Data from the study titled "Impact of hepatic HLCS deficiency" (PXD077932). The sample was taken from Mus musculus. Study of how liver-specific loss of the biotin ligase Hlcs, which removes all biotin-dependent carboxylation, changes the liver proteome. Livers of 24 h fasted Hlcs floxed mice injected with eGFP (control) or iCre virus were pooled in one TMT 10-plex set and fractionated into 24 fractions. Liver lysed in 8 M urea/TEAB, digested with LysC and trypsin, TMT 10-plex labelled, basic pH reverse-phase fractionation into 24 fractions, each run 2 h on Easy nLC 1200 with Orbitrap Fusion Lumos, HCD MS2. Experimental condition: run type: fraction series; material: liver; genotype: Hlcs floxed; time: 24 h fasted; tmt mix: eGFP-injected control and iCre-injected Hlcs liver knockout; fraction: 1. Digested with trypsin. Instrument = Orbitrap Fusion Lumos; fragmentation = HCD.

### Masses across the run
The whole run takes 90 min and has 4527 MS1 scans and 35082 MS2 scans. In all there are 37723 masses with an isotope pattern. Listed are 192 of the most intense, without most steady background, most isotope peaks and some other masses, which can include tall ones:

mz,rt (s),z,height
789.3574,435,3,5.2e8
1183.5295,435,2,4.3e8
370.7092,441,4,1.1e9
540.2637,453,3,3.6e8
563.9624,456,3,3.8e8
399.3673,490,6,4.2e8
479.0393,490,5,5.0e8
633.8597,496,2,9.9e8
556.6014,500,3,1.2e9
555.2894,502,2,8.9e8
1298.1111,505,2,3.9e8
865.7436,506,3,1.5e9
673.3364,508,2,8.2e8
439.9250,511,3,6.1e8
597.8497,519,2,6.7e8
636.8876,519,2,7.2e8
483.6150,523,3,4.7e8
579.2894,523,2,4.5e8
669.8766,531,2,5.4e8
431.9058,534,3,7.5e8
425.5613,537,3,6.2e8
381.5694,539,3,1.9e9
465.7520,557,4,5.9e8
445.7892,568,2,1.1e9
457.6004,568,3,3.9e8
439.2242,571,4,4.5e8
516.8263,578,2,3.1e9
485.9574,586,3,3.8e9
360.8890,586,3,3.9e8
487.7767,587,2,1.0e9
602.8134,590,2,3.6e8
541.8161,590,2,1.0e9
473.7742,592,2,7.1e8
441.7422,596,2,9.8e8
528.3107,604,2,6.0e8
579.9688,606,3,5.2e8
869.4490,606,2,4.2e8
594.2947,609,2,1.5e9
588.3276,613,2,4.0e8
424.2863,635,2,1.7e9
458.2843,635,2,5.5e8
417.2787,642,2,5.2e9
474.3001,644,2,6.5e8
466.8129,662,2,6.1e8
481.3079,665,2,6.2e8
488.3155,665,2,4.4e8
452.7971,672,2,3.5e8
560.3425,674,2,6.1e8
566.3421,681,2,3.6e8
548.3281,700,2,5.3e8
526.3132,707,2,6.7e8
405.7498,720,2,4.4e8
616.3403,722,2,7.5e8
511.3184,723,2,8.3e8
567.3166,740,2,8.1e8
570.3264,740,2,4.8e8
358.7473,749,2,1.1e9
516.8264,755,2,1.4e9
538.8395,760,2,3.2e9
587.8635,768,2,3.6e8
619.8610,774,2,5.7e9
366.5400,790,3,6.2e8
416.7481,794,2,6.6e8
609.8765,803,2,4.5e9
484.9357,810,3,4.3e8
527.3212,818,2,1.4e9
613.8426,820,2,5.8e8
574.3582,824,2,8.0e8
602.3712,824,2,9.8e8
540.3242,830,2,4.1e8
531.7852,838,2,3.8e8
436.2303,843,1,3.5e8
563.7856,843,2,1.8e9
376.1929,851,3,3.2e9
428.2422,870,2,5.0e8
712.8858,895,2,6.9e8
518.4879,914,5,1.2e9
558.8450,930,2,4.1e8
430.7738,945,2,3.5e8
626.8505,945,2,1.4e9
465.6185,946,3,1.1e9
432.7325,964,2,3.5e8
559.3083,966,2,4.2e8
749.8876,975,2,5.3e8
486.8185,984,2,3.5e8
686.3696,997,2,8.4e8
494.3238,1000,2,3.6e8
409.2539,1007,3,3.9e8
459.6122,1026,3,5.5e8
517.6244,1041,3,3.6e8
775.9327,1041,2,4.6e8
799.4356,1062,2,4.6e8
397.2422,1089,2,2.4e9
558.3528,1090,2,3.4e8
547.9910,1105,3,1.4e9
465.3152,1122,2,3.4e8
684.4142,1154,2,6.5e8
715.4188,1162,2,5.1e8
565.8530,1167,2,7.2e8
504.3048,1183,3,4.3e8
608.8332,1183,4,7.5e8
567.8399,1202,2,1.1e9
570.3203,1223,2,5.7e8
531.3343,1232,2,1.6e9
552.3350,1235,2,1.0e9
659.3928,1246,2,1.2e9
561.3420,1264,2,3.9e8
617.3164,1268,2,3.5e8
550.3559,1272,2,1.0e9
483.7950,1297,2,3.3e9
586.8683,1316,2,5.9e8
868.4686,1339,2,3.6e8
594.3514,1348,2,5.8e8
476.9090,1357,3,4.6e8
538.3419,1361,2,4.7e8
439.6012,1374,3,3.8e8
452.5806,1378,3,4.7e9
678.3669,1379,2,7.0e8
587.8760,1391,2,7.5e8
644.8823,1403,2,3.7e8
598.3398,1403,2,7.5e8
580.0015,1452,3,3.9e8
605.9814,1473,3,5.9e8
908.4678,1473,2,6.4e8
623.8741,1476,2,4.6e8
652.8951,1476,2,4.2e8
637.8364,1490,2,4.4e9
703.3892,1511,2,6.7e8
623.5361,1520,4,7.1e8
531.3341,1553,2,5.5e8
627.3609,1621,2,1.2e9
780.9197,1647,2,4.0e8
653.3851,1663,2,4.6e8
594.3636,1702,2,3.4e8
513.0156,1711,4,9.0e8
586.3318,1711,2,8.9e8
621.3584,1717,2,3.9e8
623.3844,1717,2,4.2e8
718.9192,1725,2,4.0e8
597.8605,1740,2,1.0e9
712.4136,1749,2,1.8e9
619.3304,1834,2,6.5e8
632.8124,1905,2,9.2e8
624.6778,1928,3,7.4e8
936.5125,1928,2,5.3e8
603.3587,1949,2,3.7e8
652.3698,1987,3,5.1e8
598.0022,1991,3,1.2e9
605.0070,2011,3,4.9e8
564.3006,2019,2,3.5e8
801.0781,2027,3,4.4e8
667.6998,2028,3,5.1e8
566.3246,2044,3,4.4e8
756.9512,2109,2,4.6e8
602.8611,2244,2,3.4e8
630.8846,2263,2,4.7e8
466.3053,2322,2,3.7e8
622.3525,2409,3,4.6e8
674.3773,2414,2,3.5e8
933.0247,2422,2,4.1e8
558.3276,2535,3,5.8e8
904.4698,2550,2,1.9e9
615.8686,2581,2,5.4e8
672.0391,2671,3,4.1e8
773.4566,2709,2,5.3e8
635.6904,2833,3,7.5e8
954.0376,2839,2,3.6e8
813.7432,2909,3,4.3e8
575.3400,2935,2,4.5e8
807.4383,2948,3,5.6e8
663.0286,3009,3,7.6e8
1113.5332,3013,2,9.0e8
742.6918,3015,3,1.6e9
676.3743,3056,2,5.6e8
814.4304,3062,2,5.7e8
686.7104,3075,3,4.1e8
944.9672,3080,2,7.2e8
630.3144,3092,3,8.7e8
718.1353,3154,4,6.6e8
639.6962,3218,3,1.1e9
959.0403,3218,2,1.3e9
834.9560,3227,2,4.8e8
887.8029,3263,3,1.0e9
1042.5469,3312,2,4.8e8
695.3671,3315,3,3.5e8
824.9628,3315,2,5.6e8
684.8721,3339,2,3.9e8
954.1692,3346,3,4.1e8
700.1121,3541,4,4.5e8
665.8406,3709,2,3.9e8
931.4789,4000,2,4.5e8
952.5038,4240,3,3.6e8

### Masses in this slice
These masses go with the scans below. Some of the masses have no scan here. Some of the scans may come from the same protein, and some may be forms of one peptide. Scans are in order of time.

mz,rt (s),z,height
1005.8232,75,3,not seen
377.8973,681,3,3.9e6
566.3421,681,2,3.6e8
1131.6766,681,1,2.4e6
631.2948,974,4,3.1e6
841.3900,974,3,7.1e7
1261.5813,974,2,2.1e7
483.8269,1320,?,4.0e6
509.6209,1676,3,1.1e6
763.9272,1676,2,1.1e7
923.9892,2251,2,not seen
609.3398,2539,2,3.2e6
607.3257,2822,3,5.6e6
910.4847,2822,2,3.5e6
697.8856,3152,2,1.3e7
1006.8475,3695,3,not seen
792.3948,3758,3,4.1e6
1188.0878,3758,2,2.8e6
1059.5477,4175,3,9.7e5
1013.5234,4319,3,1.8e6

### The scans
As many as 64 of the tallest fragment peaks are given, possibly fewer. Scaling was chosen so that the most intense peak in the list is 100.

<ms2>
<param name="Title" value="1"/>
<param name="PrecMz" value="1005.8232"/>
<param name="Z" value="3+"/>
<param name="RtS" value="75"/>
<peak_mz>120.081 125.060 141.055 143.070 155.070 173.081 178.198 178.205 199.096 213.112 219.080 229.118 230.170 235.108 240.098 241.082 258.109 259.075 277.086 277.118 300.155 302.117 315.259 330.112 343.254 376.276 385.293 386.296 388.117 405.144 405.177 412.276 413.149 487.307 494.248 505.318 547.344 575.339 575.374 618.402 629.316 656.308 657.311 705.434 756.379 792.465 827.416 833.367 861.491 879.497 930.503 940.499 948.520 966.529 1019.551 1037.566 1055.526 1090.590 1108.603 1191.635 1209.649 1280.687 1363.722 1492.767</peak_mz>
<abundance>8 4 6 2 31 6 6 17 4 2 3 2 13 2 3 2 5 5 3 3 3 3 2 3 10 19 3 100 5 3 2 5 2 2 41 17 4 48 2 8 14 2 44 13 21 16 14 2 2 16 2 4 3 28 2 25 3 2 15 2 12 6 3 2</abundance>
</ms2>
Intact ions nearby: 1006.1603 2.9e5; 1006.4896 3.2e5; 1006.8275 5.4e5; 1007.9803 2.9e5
Peak labels: 376.276: y1; 505.318: y2; 618.402: y3; 705.434: y4; 792.465: y5; 879.497: y6; 966.529: y7; 1037.566: y8; 1108.603: y9; 1209.649: y10; 1280.687: y11; 343.254: b1; 494.248: b2; 657.311: b3; 756.379: b4; 827.416: b5; 940.499: b6; 1055.526: b7; 487.307: y2-H2O; 861.491: y6-H2O; 948.520: y7-H2O; 1019.551: y8-H2O; 1090.590: y9-H2O; 1191.635: y10-H2O; 1363.722: y12-CH4SO; 1492.767: y13-CH4SO; 315.259: a1; 629.316: a3; 219.080: internal-M(+15.99)A; 229.118: internal-LD; 240.098: internal-EQ-H2O; 258.109: internal-EQ; 259.075: internal-EM(+15.99)-H2O; 277.086: internal-EM(+15.99); 277.118: internal-FE; 300.155: internal-ALD; 405.144: internal-QEM(+15.99); 405.177: internal-FEQ; 120.081: immonium F; 230.170: cleaved tag
Potential peptides:
#1 (+229.16)-LC(+47.98)YVALDFEQEM(+15.99)ATAASSSSLEK(+229.16) (0.90)
From: Actin, cytoplasmic 2 (Actg1, P63260) (or a close relative)

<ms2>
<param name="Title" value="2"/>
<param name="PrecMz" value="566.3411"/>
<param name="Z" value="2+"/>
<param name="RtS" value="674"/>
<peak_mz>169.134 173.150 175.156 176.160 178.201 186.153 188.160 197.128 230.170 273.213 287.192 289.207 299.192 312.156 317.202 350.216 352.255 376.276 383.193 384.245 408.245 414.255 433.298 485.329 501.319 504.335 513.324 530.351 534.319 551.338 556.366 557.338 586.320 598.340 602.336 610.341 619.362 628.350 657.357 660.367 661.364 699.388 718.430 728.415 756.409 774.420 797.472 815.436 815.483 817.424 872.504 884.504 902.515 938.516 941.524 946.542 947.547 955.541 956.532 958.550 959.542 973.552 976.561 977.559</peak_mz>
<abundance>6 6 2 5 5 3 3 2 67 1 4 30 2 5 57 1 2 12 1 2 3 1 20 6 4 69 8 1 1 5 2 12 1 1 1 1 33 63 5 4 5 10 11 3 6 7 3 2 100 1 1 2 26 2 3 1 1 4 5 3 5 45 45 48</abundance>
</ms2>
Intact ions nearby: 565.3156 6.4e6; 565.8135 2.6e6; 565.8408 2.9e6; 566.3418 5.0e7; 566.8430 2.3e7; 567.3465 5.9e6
Peak labels: 376.276: y1; 433.298: y2; 504.335: y3; 619.362: y4; 718.430: y5; 815.483: y6; 408.245: y6^2; 317.202: b1; 414.255: b2; 513.324: b3; 628.350: b4; 699.388: b5; 756.409: b6; 602.336: y4-NH3; 797.472: y6-H2O; 610.341: b4-H2O; 289.207: a1; 485.329: a3; 728.415: a6; 557.338: parent-H2O^2; 169.134: internal-PV-CO; 197.128: internal-PV; 312.156: internal-PVD; 383.193: internal-PVDA; 230.170: cleaved tag
Potential peptides:
#1 (+229.16)-SPVDAGK(+229.16) (0.99)
From: Carboxymethylenebutenolidase homolog (Cmbl, Q8R1G2)

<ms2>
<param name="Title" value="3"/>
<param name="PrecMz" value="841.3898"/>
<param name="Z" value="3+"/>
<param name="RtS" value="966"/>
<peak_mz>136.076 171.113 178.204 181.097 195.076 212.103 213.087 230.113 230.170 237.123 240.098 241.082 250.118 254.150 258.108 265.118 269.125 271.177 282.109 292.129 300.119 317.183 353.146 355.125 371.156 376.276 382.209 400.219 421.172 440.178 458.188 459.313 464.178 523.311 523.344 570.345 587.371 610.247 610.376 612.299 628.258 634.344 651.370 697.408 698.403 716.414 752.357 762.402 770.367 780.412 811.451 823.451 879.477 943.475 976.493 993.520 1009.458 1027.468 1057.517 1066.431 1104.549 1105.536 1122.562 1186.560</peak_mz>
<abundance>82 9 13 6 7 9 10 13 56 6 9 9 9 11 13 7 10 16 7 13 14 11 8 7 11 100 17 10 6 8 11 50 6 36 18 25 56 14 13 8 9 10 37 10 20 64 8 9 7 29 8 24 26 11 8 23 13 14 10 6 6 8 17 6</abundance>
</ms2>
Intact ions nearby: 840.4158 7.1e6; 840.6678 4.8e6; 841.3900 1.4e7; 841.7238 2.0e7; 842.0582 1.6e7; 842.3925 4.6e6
Peak labels: 376.276: y1; 523.311: y2; 651.370: y3; 780.412: y4; 943.475: y5; 1057.517: y6; 1186.560: y7; 171.113: b2; 400.219: b4; 612.299: b6; 770.367: b8; 459.313: y2-CH4SO; 587.371: y3-CH4SO; 634.344: y3-NH3; 716.414: y4-CH4SO; 762.402: y4-H2O; 879.477: y5-CH4SO; 993.520: y6-CH4SO; 1122.562: y7-CH4SO; 254.150: b3-H2O; 382.209: b4-H2O; 752.357: b8-H2O; 1027.468: b11-H2O; 282.109: internal-PDS-H2O; 300.119: internal-PDS; 371.156: internal-PDSA; 421.172: internal-YQE; 458.188: internal-PDSAS; 136.076: immonium Y; 230.170: cleaved tag
Potential peptides:
#1 LGTQPDSASSTYQENYEQM(+15.99)K(+229.16) (0.99)
From: Methylcrotonoyl-CoA carboxylase beta chain, mitochondrial (Mccc2, Q3ULD5)

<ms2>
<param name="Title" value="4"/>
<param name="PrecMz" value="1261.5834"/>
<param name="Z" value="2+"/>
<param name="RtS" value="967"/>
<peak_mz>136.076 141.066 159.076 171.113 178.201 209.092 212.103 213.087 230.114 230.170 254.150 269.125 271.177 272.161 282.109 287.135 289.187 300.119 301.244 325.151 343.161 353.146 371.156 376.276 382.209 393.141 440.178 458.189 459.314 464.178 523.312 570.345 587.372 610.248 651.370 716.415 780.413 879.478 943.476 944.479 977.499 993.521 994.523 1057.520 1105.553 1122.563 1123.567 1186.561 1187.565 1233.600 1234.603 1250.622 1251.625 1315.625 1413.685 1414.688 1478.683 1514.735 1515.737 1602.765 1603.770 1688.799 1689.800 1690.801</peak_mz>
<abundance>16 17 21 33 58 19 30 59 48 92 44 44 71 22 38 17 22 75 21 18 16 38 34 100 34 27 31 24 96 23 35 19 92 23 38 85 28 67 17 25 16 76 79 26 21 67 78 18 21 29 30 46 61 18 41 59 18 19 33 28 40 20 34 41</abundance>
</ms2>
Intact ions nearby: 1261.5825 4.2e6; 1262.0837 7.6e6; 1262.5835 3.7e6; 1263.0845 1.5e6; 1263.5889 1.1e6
Same neutral mass as scan 3, at another charge and at about the same time. The peaks in common include scan 3's b2, y1, y2, y3, y4, y5, y6 and y7.
Peak labels: 376.276: y1; 523.312: y2; 651.370: y3; 780.413: y4; 943.476: y5; 1057.520: y6; 1186.561: y7; 171.113: b2; 272.161: b3; 459.314: y2-CH4SO; 587.372: y3-CH4SO; 716.415: y4-CH4SO; 879.478: y5-CH4SO; 993.521: y6-CH4SO; 1122.563: y7-CH4SO; 1250.622: y8-CH4SO; 1413.685: y9-CH4SO; 1514.735: y10-CH4SO; 1688.799: y12-CH4SO; 254.150: b3-H2O; 382.209: b4-H2O; 136.076: immonium Y; 230.170: cleaved tag; 994.523: y6-CH4SO isotope; 1123.567: y7-CH4SO isotope; 1187.565: y7 isotope; 1251.625: y8-CH4SO isotope; 1414.688: y9-CH4SO isotope; 1515.737: y10-CH4SO isotope; 1689.800: y12-CH4SO isotope; 1690.801: y12-CH4SO 2nd isotope
Potential peptides:
#1 LGTQPDSASSTYQENYEQM(+15.99)K(+229.16) (0.90)
From: Methylcrotonoyl-CoA carboxylase beta chain, mitochondrial (Mccc2, Q3ULD5)

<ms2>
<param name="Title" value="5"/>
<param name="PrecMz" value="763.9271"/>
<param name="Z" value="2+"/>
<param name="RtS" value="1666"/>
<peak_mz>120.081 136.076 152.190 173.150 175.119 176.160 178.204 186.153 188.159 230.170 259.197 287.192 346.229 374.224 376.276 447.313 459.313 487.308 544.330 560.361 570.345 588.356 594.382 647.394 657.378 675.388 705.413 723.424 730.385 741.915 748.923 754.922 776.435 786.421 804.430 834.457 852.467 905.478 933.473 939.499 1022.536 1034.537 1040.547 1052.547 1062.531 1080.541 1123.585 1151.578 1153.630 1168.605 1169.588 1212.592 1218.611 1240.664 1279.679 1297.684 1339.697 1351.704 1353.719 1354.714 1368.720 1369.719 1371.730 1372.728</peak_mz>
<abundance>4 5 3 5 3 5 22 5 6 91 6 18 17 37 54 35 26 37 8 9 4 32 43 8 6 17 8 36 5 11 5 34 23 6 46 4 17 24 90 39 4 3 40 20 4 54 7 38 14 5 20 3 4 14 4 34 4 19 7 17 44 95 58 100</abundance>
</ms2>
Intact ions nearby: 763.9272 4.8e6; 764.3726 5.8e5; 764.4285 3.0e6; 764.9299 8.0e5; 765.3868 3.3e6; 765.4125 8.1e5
Peak labels: 376.276: y1; 447.313: y2; 594.382: y3; 723.424: y4; 852.467: y5; 939.499: y6; 1040.547: y7; 1153.630: y8; 1240.664: y9; 287.192: b1; 374.224: b2; 487.308: b3; 588.356: b4; 675.388: b5; 804.430: b6; 933.473: b7; 1080.541: b8; 1151.578: b9; 705.413: y4-H2O; 834.457: y5-H2O; 1022.536: y7-H2O; 570.345: b4-H2O; 657.378: b5-H2O; 786.421: b6-H2O; 1062.531: b8-H2O; 259.197: a1; 346.229: a2; 459.313: a3; 560.361: a4; 647.394: a5; 776.435: a6; 905.478: a7; 1052.547: a8; 1123.585: a9; 754.922: parent-H2O^2; 120.081: immonium F; 230.170: cleaved tag
Potential peptides:
#1 (+229.16)-GSLTSEEFAK(+229.16) (0.99)
From: Vacuolar protein-sorting-associated protein 36 (Vps36, Q91XD6)

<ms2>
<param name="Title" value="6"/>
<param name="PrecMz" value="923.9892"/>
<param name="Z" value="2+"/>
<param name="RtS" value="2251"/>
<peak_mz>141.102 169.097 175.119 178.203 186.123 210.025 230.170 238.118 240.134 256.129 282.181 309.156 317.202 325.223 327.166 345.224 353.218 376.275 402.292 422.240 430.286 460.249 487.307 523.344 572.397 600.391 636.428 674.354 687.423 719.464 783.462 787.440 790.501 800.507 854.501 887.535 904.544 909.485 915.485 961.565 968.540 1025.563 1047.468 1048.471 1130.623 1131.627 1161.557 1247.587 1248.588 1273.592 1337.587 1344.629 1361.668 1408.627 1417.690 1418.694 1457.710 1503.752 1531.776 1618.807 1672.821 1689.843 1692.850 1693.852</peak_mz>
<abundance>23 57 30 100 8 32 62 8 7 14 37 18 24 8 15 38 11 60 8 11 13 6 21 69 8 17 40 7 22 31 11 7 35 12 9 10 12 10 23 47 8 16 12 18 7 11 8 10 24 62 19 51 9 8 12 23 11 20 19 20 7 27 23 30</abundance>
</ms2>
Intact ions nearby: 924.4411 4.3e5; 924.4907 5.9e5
Peak labels: 175.119: y1; 345.224: y3; 460.249: y4; 1047.468: y10; 1247.587: y12; 1417.690: y14; 317.202: b1; 430.286: b2; 487.307: b3; 600.391: b4; 687.423: b5; 800.507: b6; 887.535: b7; 1130.623: b10; 402.292: a2; 572.397: a4; 230.170: cleaved tag
Potential peptides:
#1 (+229.16)-SLGLSLSGGEQEDAVR (0.99)
From: N-acetyl-D-glucosamine kinase (Nagk, Q9QZ08)

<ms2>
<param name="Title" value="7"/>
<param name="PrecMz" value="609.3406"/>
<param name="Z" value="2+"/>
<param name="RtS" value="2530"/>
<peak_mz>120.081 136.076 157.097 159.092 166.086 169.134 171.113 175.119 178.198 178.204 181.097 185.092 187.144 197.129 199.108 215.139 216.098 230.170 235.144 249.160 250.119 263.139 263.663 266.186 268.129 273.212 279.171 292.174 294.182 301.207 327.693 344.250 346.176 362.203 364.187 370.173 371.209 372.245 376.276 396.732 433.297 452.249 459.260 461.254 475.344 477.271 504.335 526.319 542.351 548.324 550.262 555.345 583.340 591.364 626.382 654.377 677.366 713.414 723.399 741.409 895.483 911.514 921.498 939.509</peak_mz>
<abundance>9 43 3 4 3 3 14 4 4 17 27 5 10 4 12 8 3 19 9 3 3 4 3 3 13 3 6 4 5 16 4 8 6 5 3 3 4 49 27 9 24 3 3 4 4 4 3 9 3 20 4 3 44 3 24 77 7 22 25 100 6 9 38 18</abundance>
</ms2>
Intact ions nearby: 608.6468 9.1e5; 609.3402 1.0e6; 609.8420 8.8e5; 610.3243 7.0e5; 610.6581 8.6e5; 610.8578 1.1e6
Peak labels: 166.086: y1; 279.171: y2; 477.271: y4; 301.207: b1; 372.245: b2; 526.319: b4; 583.340: b5; 654.377: b6; 741.409: b7; 939.509: b9; 459.260: y4-H2O; 723.399: b7-H2O; 921.498: b9-H2O; 273.212: a1; 344.250: a2; 555.345: a5; 626.382: a6; 713.414: a7; 911.514: a9; 157.097: internal-SP-CO; 171.113: internal-PT-CO; 181.097: internal-PT-H2O; 185.092: internal-SP; 187.144: internal-TI-CO; 197.129: internal-TI-H2O; 199.108: internal-PT; 215.139: internal-TI; 216.098: internal-GAS; 370.173: internal-PGGAS; 120.081: immonium F; 230.170: cleaved tag
Potential peptides:
#1 (+229.16)-AAPGGASPTIF (0.99)
From: Adenosine 5'-monophosphoramidase HINT2 (Hint2, Q9D0S9)

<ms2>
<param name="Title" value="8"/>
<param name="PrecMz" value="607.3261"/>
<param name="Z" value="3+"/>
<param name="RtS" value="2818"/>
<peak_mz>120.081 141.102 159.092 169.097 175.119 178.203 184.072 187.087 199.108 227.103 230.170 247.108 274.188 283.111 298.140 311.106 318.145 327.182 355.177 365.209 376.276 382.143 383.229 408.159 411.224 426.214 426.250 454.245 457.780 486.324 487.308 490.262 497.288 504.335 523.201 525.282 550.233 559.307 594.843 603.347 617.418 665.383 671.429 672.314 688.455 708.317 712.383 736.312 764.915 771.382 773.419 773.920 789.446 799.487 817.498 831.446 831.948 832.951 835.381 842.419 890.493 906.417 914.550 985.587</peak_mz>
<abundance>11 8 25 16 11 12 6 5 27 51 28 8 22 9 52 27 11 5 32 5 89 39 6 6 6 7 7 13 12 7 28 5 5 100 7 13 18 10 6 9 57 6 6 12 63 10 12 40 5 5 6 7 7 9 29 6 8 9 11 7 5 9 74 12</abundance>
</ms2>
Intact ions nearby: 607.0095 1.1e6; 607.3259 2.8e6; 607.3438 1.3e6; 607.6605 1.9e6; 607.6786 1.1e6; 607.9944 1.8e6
Peak labels: 376.276: y1; 504.335: y2; 617.418: y3; 688.455: y4; 817.498: y5; 914.550: y6; 457.780: y6^2; 985.587: y7; 311.106: b2; 382.143: b3; 550.233: b5; 736.312: b6; 835.381: b7; 906.417: b8; 486.324: y2-H2O; 487.308: y2-NH3; 671.429: y4-NH3; 799.487: y5-H2O; 247.108: b2-CH4SO; 318.145: b3-CH4SO; 672.314: b6-CH4SO; 771.382: b7-CH4SO; 842.419: b8-CH4SO; 283.111: a2; 708.317: a6; 141.102: internal-AP-CO; 169.097: internal-AP; 199.108: internal-PE-CO; 227.103: internal-PE; 298.140: internal-APE; 355.177: internal-PAW; 411.224: internal-PEAL; 426.214: internal-APAW; 454.245: internal-PAWV; 525.282: internal-PAWVA; 159.092: immonium W; 230.170: cleaved tag
Potential peptides:
#1 M(+15.99)YAPAWVAPEALQK(+229.16) (0.99)
From: Scaffold protein ILK (Ilk, O55222)

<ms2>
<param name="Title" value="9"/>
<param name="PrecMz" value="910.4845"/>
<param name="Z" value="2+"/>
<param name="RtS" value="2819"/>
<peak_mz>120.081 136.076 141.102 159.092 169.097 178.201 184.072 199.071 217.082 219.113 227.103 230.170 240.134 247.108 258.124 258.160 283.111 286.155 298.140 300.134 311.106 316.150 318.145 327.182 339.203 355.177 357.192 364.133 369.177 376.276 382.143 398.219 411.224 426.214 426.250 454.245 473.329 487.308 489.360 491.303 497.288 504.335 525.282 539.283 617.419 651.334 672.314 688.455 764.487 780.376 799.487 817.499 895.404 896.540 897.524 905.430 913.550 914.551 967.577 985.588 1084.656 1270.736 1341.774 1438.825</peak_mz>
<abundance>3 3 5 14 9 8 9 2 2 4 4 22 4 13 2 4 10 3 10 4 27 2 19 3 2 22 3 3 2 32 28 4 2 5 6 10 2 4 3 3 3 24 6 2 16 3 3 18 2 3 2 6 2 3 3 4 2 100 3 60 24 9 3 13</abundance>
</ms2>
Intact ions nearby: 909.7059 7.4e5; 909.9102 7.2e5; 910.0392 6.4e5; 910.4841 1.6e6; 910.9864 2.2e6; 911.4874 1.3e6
The same neutral mass as scan 8, in a different charge state and at about the same time. The peaks in common include scan 8's b3, y1, y2, y3, y4, y5, y6 and y7.
Peak labels: 376.276: y1; 504.335: y2; 617.419: y3; 688.455: y4; 817.499: y5; 914.551: y6; 985.588: y7; 1084.656: y8; 1270.736: y9; 1341.774: y10; 1438.825: y11; 311.106: b2; 382.143: b3; 487.308: y2-NH3; 799.487: y5-H2O; 896.540: y6-H2O; 897.524: y6-NH3; 967.577: y7-H2O; 247.108: b2-CH4SO; 318.145: b3-CH4SO; 364.133: b3-H2O; 672.314: b6-CH4SO; 283.111: a2; 141.102: internal-AP-CO; 169.097: internal-AP; 227.103: internal-PE; 240.134: internal-APA; 258.124: internal-AW; 258.160: internal-WV-CO; 286.155: internal-WV; 298.140: internal-APE; 355.177: internal-PAW; 357.192: internal-AWV; 369.177: internal-APEA; 411.224: internal-PEAL; 426.214: internal-APAW; 454.245: internal-PAWV; 525.282: internal-PAWVA; 539.283: internal-PEALQ; 136.076: immonium Y; 159.092: immonium W; 230.170: cleaved tag
Potential peptides:
#1 M(+15.99)YAPAWVAPEALQK(+229.16) (0.99)
From: Scaffold protein ILK (Ilk, O55222)

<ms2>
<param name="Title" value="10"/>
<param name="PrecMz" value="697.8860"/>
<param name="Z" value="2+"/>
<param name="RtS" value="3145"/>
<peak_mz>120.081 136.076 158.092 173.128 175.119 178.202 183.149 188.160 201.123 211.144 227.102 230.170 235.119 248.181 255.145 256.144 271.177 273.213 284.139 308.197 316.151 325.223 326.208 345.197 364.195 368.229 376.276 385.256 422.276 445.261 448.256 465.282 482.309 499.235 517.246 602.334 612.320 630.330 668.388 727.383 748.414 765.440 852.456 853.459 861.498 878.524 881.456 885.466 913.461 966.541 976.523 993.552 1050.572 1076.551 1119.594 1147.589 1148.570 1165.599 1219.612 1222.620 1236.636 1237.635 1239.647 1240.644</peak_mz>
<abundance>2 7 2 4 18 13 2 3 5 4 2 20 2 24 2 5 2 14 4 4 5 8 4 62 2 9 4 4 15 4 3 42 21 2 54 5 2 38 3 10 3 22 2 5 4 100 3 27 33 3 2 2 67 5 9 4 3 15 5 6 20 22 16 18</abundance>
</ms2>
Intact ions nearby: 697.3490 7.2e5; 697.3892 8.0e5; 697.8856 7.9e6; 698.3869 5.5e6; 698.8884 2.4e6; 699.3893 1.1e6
Peak labels: 175.119: y1; 385.256: y3; 482.309: y4; 668.388: y5; 765.440: y6; 878.524: y7; 993.552: y8; 1050.572: y9; 345.197: b1; 517.246: b3; 630.330: b4; 727.383: b5; 913.461: b6; 158.092: y1-NH3; 271.177: y2-NH3; 368.229: y3-NH3; 465.282: y4-NH3; 748.414: y6-NH3; 861.498: y7-NH3; 976.523: y8-NH3; 499.235: b3-H2O; 612.320: b4-H2O; 602.334: a4; 885.466: a6; 183.149: internal-LP-CO; 211.144: internal-LP; 256.144: internal-PW-CO; 284.139: internal-PW; 308.197: internal-PPL; 230.170: cleaved tag
Potential peptides:
#1 (+229.16)-N(+0.98)GDLPWPPLR (0.99)
From: Dihydrofolate reductase (Dhfr, P00375)

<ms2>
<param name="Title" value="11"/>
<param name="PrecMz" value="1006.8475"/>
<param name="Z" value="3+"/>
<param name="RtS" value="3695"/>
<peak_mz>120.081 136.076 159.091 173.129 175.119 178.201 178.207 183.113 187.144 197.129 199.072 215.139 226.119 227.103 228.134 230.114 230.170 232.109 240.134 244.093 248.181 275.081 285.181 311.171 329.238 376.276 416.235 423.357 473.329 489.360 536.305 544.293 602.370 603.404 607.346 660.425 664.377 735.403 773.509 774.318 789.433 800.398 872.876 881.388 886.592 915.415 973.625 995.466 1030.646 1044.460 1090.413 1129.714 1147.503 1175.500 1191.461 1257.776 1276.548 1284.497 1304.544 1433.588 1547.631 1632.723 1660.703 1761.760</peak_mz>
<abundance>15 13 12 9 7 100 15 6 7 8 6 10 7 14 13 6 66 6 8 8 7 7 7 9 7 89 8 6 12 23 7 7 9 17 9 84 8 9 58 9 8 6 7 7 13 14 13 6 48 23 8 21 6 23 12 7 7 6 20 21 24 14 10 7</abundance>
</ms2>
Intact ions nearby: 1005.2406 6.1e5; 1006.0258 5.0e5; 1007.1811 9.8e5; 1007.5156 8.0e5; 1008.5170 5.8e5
Peak labels: 376.276: y1; 489.360: y2; 603.404: y3; 660.425: y4; 773.509: y5; 886.592: y6; 973.625: y7; 1030.646: y8; 1129.714: y9; 1257.776: y10; 215.139: b2; 915.415: b8; 1044.460: b9; 1175.500: b10; 1304.544: b11; 1433.588: b12; 1547.631: b13; 774.318: b13^2; 1660.703: b14; 1761.760: b15; 881.388: b15^2; 197.129: b2-H2O; 311.171: b3-H2O; 872.876: b15-NH3^2; 187.144: a2; 1147.503: a10; 1276.548: a11; 1632.723: a14; 228.134: internal-NL; 230.114: internal-TQ; 244.093: internal-EN; 230.170: cleaved tag
Potential peptides:
#1 ITNDAREDEMEENLTQVGSILGNLK(+229.16) (0.99)
From: Synaptosomal-associated protein 23 (Snap23, O09044)

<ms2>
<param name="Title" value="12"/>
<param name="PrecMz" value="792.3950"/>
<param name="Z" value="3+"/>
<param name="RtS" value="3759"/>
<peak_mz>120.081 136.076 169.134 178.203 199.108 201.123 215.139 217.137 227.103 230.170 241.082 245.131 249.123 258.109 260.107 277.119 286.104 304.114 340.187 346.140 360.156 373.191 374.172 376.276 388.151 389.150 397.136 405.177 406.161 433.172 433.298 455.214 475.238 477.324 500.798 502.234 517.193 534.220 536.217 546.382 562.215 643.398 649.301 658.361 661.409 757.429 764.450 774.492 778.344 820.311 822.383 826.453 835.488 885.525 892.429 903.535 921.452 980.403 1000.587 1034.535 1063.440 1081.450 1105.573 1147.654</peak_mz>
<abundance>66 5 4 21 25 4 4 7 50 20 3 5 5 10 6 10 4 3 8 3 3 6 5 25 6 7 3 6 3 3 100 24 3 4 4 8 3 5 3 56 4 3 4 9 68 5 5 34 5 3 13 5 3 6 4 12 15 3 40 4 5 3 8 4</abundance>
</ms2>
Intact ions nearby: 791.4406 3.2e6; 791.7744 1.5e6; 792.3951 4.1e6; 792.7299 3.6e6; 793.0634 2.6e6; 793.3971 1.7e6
Peak labels: 376.276: y1; 433.298: y2; 546.382: y3; 661.409: y4; 774.492: y5; 903.535: y6; 1000.587: y7; 500.798: y7^2; 1147.654: y8; 245.131: b2; 373.191: b3; 502.234: b4; 649.301: b5; 778.344: b6; 980.403: b8; 1081.450: b9; 643.398: y4-H2O; 885.525: y6-H2O; 1063.440: b9-H2O; 217.137: a2; 199.108: internal-PE-CO; 227.103: internal-PE; 249.123: internal-TF; 258.109: internal-QE; 260.107: internal-MQ; 277.119: internal-EF; 286.104: internal-SDT-H2O; 304.114: internal-SDT; 340.187: internal-PEI; 374.172: internal-FPE; 388.151: internal-EFE-H2O; 389.150: internal-MQE; 405.177: internal-QEF; 406.161: internal-EFE; 455.214: internal-PEID; 534.220: internal-QEFE; 536.217: internal-MQEF; 120.081: immonium F; 230.170: cleaved tag
Potential peptides:
#1 IMQEFESDTFFPEIDLGK(+229.16) (0.99)
From: Dihydrofolate reductase (Dhfr, P00375)

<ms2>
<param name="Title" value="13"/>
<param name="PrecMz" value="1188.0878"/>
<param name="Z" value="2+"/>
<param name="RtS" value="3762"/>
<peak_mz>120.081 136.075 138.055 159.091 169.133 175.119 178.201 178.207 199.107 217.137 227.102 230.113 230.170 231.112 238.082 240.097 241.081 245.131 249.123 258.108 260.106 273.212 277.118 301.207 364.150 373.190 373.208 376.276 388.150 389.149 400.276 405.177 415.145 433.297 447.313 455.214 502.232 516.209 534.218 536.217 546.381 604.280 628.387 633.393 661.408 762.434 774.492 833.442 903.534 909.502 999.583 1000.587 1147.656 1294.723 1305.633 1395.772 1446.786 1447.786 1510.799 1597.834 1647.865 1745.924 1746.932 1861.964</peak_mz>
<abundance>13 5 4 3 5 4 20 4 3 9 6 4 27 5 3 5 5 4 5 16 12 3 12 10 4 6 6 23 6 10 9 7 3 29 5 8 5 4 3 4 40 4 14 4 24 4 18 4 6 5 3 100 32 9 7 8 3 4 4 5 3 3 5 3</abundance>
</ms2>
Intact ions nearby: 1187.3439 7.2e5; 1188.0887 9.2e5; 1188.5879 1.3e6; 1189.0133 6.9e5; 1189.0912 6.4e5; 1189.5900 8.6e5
The same neutral mass as scan 12, in a different charge state and at about the same time. Recurring here: scan 12's y1, y2, y3, y4, y5, y6, y7 and y8.
Peak labels: 376.276: y1; 433.297: y2; 546.381: y3; 661.408: y4; 774.492: y5; 903.534: y6; 1000.587: y7; 1147.656: y8; 1294.723: y9; 1395.772: y10; 1510.799: y11; 1597.834: y12; 245.131: b2; 373.190: b3; 502.232: b4; 217.137: a2; 199.107: internal-PE-CO; 227.102: internal-PE; 230.113: internal-QE-CO; 231.112: internal-TF-H2O; 240.097: internal-QE-H2O; 249.123: internal-TF; 258.108: internal-QE; 260.106: internal-MQ; 277.118: internal-EF; 364.150: internal-FES; 389.149: internal-MQE; 405.177: internal-QEF; 455.214: internal-PEID; 534.218: internal-QEFE; 536.217: internal-MQEF; 120.081: immonium F; 230.170: cleaved tag
Potential peptides:
#1 IMQEFESDTFFPEIDLGK(+229.16) (0.99)
From: Dihydrofolate reductase (Dhfr, P00375)

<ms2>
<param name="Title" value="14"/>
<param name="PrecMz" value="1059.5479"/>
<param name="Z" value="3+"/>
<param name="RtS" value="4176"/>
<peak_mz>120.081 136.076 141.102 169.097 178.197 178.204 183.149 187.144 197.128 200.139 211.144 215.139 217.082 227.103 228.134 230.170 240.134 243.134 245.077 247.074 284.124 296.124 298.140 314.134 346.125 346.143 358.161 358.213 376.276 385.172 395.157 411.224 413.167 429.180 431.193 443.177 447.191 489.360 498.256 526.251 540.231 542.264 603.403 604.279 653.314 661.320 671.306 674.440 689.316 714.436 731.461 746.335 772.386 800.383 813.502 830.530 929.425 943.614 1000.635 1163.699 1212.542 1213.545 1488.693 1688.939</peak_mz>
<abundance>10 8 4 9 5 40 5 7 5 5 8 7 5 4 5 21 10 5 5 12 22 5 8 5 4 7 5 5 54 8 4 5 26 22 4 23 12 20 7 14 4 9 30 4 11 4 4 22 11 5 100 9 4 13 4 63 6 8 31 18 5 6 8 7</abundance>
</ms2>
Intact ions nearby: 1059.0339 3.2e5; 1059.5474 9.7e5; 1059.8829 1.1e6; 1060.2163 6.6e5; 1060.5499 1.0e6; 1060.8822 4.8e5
Peak labels: 376.276: y1; 489.360: y2; 603.403: y3; 674.440: y4; 731.461: y5; 830.530: y6; 943.614: y7; 1000.635: y8; 1163.699: y9; 1688.939: y14; 247.074: b2; 346.143: b3; 447.191: b4; 689.316: b6; 1488.693: b13; 714.436: y5-NH3; 813.502: y6-NH3; 429.180: b4-H2O; 542.264: b5-H2O; 671.306: b6-H2O; 661.320: a6; 141.102: internal-PA-CO; 169.097: internal-PA; 183.149: internal-PL-CO; 187.144: internal-TI-CO; 197.128: internal-TI-H2O; 200.139: internal-NL-CO; 211.144: internal-PL; 215.139: internal-TI; 217.082: internal-SE; 227.103: internal-EP; 228.134: internal-NL; 243.134: internal-IE; 245.077: internal-DE; 284.124: internal-PAD; 296.124: internal-EPS-H2O; 314.134: internal-EPS; 346.125: internal-SEE; 358.161: internal-DEL; 358.213: internal-PLF; 413.167: internal-PADE; 431.193: internal-FPAD; 443.177: internal-EPSE; 526.251: internal-PADEL; 540.231: internal-PSEEP; 653.314: internal-PSEEPL; 120.081: immonium F; 136.076: immonium Y; 230.170: cleaved tag
Potential peptides:
#1 MDVTIEPSEEPLFPADELYGIVGANLK(+229.16) (0.99)
From: Methylcrotonoyl-CoA carboxylase beta chain, mitochondrial (Mccc2, Q3ULD5)

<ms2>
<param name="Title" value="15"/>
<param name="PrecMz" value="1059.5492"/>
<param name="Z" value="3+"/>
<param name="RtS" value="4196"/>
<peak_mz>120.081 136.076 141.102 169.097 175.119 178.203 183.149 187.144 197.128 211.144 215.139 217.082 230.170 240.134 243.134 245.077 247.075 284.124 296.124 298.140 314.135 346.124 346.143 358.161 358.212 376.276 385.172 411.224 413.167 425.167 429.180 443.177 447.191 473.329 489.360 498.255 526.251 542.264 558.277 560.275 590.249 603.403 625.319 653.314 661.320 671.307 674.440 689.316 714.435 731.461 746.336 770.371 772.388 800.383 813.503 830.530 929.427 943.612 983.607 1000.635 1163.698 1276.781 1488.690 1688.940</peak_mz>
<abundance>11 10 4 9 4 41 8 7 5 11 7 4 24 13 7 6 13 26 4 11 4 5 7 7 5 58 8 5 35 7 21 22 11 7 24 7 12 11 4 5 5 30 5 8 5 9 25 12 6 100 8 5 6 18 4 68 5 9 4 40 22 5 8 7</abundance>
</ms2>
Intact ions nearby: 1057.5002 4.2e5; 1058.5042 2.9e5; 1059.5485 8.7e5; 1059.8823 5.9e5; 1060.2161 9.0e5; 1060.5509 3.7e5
Same precursor as scan 14 and at about the same time. Recurring here: scan 14's y3, y4, y5, y6, y7, y8, y9 and y14.
Peak labels: 376.276: y1; 489.360: y2; 603.403: y3; 674.440: y4; 731.461: y5; 830.530: y6; 943.612: y7; 1000.635: y8; 1163.698: y9; 1276.781: y10; 1688.940: y14; 247.075: b2; 346.143: b3; 447.191: b4; 560.275: b5; 689.316: b6; 1488.690: b13; 714.435: y5-NH3; 813.503: y6-NH3; 983.607: y8-NH3; 429.180: b4-H2O; 542.264: b5-H2O; 671.307: b6-H2O; 661.320: a6; 141.102: internal-PA-CO; 169.097: internal-PA; 183.149: internal-PL-CO; 187.144: internal-TI-CO; 197.128: internal-TI-H2O; 211.144: internal-PL; 215.139: internal-TI; 217.082: internal-SE; 243.134: internal-IE; 245.077: internal-DE; 284.124: internal-PAD; 296.124: internal-EPS-H2O; 314.135: internal-EPS; 346.124: internal-SEE; 358.161: internal-DEL; 358.212: internal-PLF; 413.167: internal-PADE; 443.177: internal-EPSE; 526.251: internal-PADEL; 653.314: internal-PSEEPL; 120.081: immonium F; 136.076: immonium Y; 230.170: cleaved tag
Potential peptides:
#1 MDVTIEPSEEPLFPADELYGIVGANLK(+229.16) (0.99)
From: Methylcrotonoyl-CoA carboxylase beta chain, mitochondrial (Mccc2, Q3ULD5)

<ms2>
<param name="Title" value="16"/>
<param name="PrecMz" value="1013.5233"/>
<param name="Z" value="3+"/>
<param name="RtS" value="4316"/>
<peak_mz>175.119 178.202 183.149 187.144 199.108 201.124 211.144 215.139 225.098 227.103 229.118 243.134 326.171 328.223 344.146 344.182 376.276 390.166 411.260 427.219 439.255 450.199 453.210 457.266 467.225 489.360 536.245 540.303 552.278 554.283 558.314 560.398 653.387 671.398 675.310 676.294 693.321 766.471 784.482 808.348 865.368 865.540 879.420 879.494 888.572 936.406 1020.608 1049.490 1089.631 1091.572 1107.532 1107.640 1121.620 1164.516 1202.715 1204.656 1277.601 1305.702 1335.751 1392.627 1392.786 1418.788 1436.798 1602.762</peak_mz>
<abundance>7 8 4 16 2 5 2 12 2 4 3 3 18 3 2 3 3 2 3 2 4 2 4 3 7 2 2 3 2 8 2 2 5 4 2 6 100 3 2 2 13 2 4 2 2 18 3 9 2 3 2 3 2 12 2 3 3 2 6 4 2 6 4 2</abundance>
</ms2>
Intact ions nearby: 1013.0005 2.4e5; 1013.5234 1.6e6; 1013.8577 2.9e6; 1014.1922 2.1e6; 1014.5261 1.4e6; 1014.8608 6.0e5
Peak labels: no ion series assigned
Potential peptides: not identified

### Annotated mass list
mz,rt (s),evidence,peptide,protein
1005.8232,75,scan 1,(+229.16)-LC(+47.98)YVALDFEQEM(+15.99)ATAASSSSLEK(+229.16),Actg1 (or a close relative)
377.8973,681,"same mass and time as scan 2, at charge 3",(+229.16)-SPVDAGK(+229.16),Cmbl
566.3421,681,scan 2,(+229.16)-SPVDAGK(+229.16),Cmbl
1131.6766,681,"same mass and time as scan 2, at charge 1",(+229.16)-SPVDAGK(+229.16),Cmbl
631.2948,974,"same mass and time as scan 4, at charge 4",LGTQPDSASSTYQENYEQM(+15.99)K(+229.16),Mccc2
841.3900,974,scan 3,LGTQPDSASSTYQENYEQM(+15.99)K(+229.16),Mccc2
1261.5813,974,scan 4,LGTQPDSASSTYQENYEQM(+15.99)K(+229.16),Mccc2
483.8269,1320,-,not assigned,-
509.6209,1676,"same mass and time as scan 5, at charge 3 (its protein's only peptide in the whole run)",(+229.16)-GSLTSEEFAK(+229.16),Vps36 (rests on one peptide)
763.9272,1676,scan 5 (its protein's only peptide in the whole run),(+229.16)-GSLTSEEFAK(+229.16),Vps36 (rests on one peptide)
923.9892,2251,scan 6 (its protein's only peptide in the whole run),(+229.16)-SLGLSLSGGEQEDAVR,Nagk (rests on one peptide)
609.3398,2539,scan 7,(+229.16)-AAPGGASPTIF,Hint2
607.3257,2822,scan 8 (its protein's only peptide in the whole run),M(+15.99)YAPAWVAPEALQK(+229.16),Ilk (rests on one peptide)
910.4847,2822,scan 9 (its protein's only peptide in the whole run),M(+15.99)YAPAWVAPEALQK(+229.16),Ilk (rests on one peptide)
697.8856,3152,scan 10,(+229.16)-N(+0.98)GDLPWPPLR,Dhfr
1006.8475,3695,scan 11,ITNDAREDEMEENLTQVGSILGNLK(+229.16),Snap23
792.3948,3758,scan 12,IMQEFESDTFFPEIDLGK(+229.16),Dhfr
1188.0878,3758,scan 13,IMQEFESDTFFPEIDLGK(+229.16),Dhfr
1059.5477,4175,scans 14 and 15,MDVTIEPSEEPLFPADELYGIVGANLK(+229.16),Mccc2
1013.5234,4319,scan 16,not assigned,-

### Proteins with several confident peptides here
- Scans 3, 4, 14 and 15: 2 peptides of Methylcrotonoyl-CoA carboxylase beta chain, mitochondrial (Mccc2, Q3ULD5). These scans cover residues 31-50 and 300-326 of its 563 residues.
- Scans 10, 12 and 13: 2 peptides of Dihydrofolate reductase (Dhfr, P00375). These scans cover residues 20-29 and 139-156 of its 187 residues.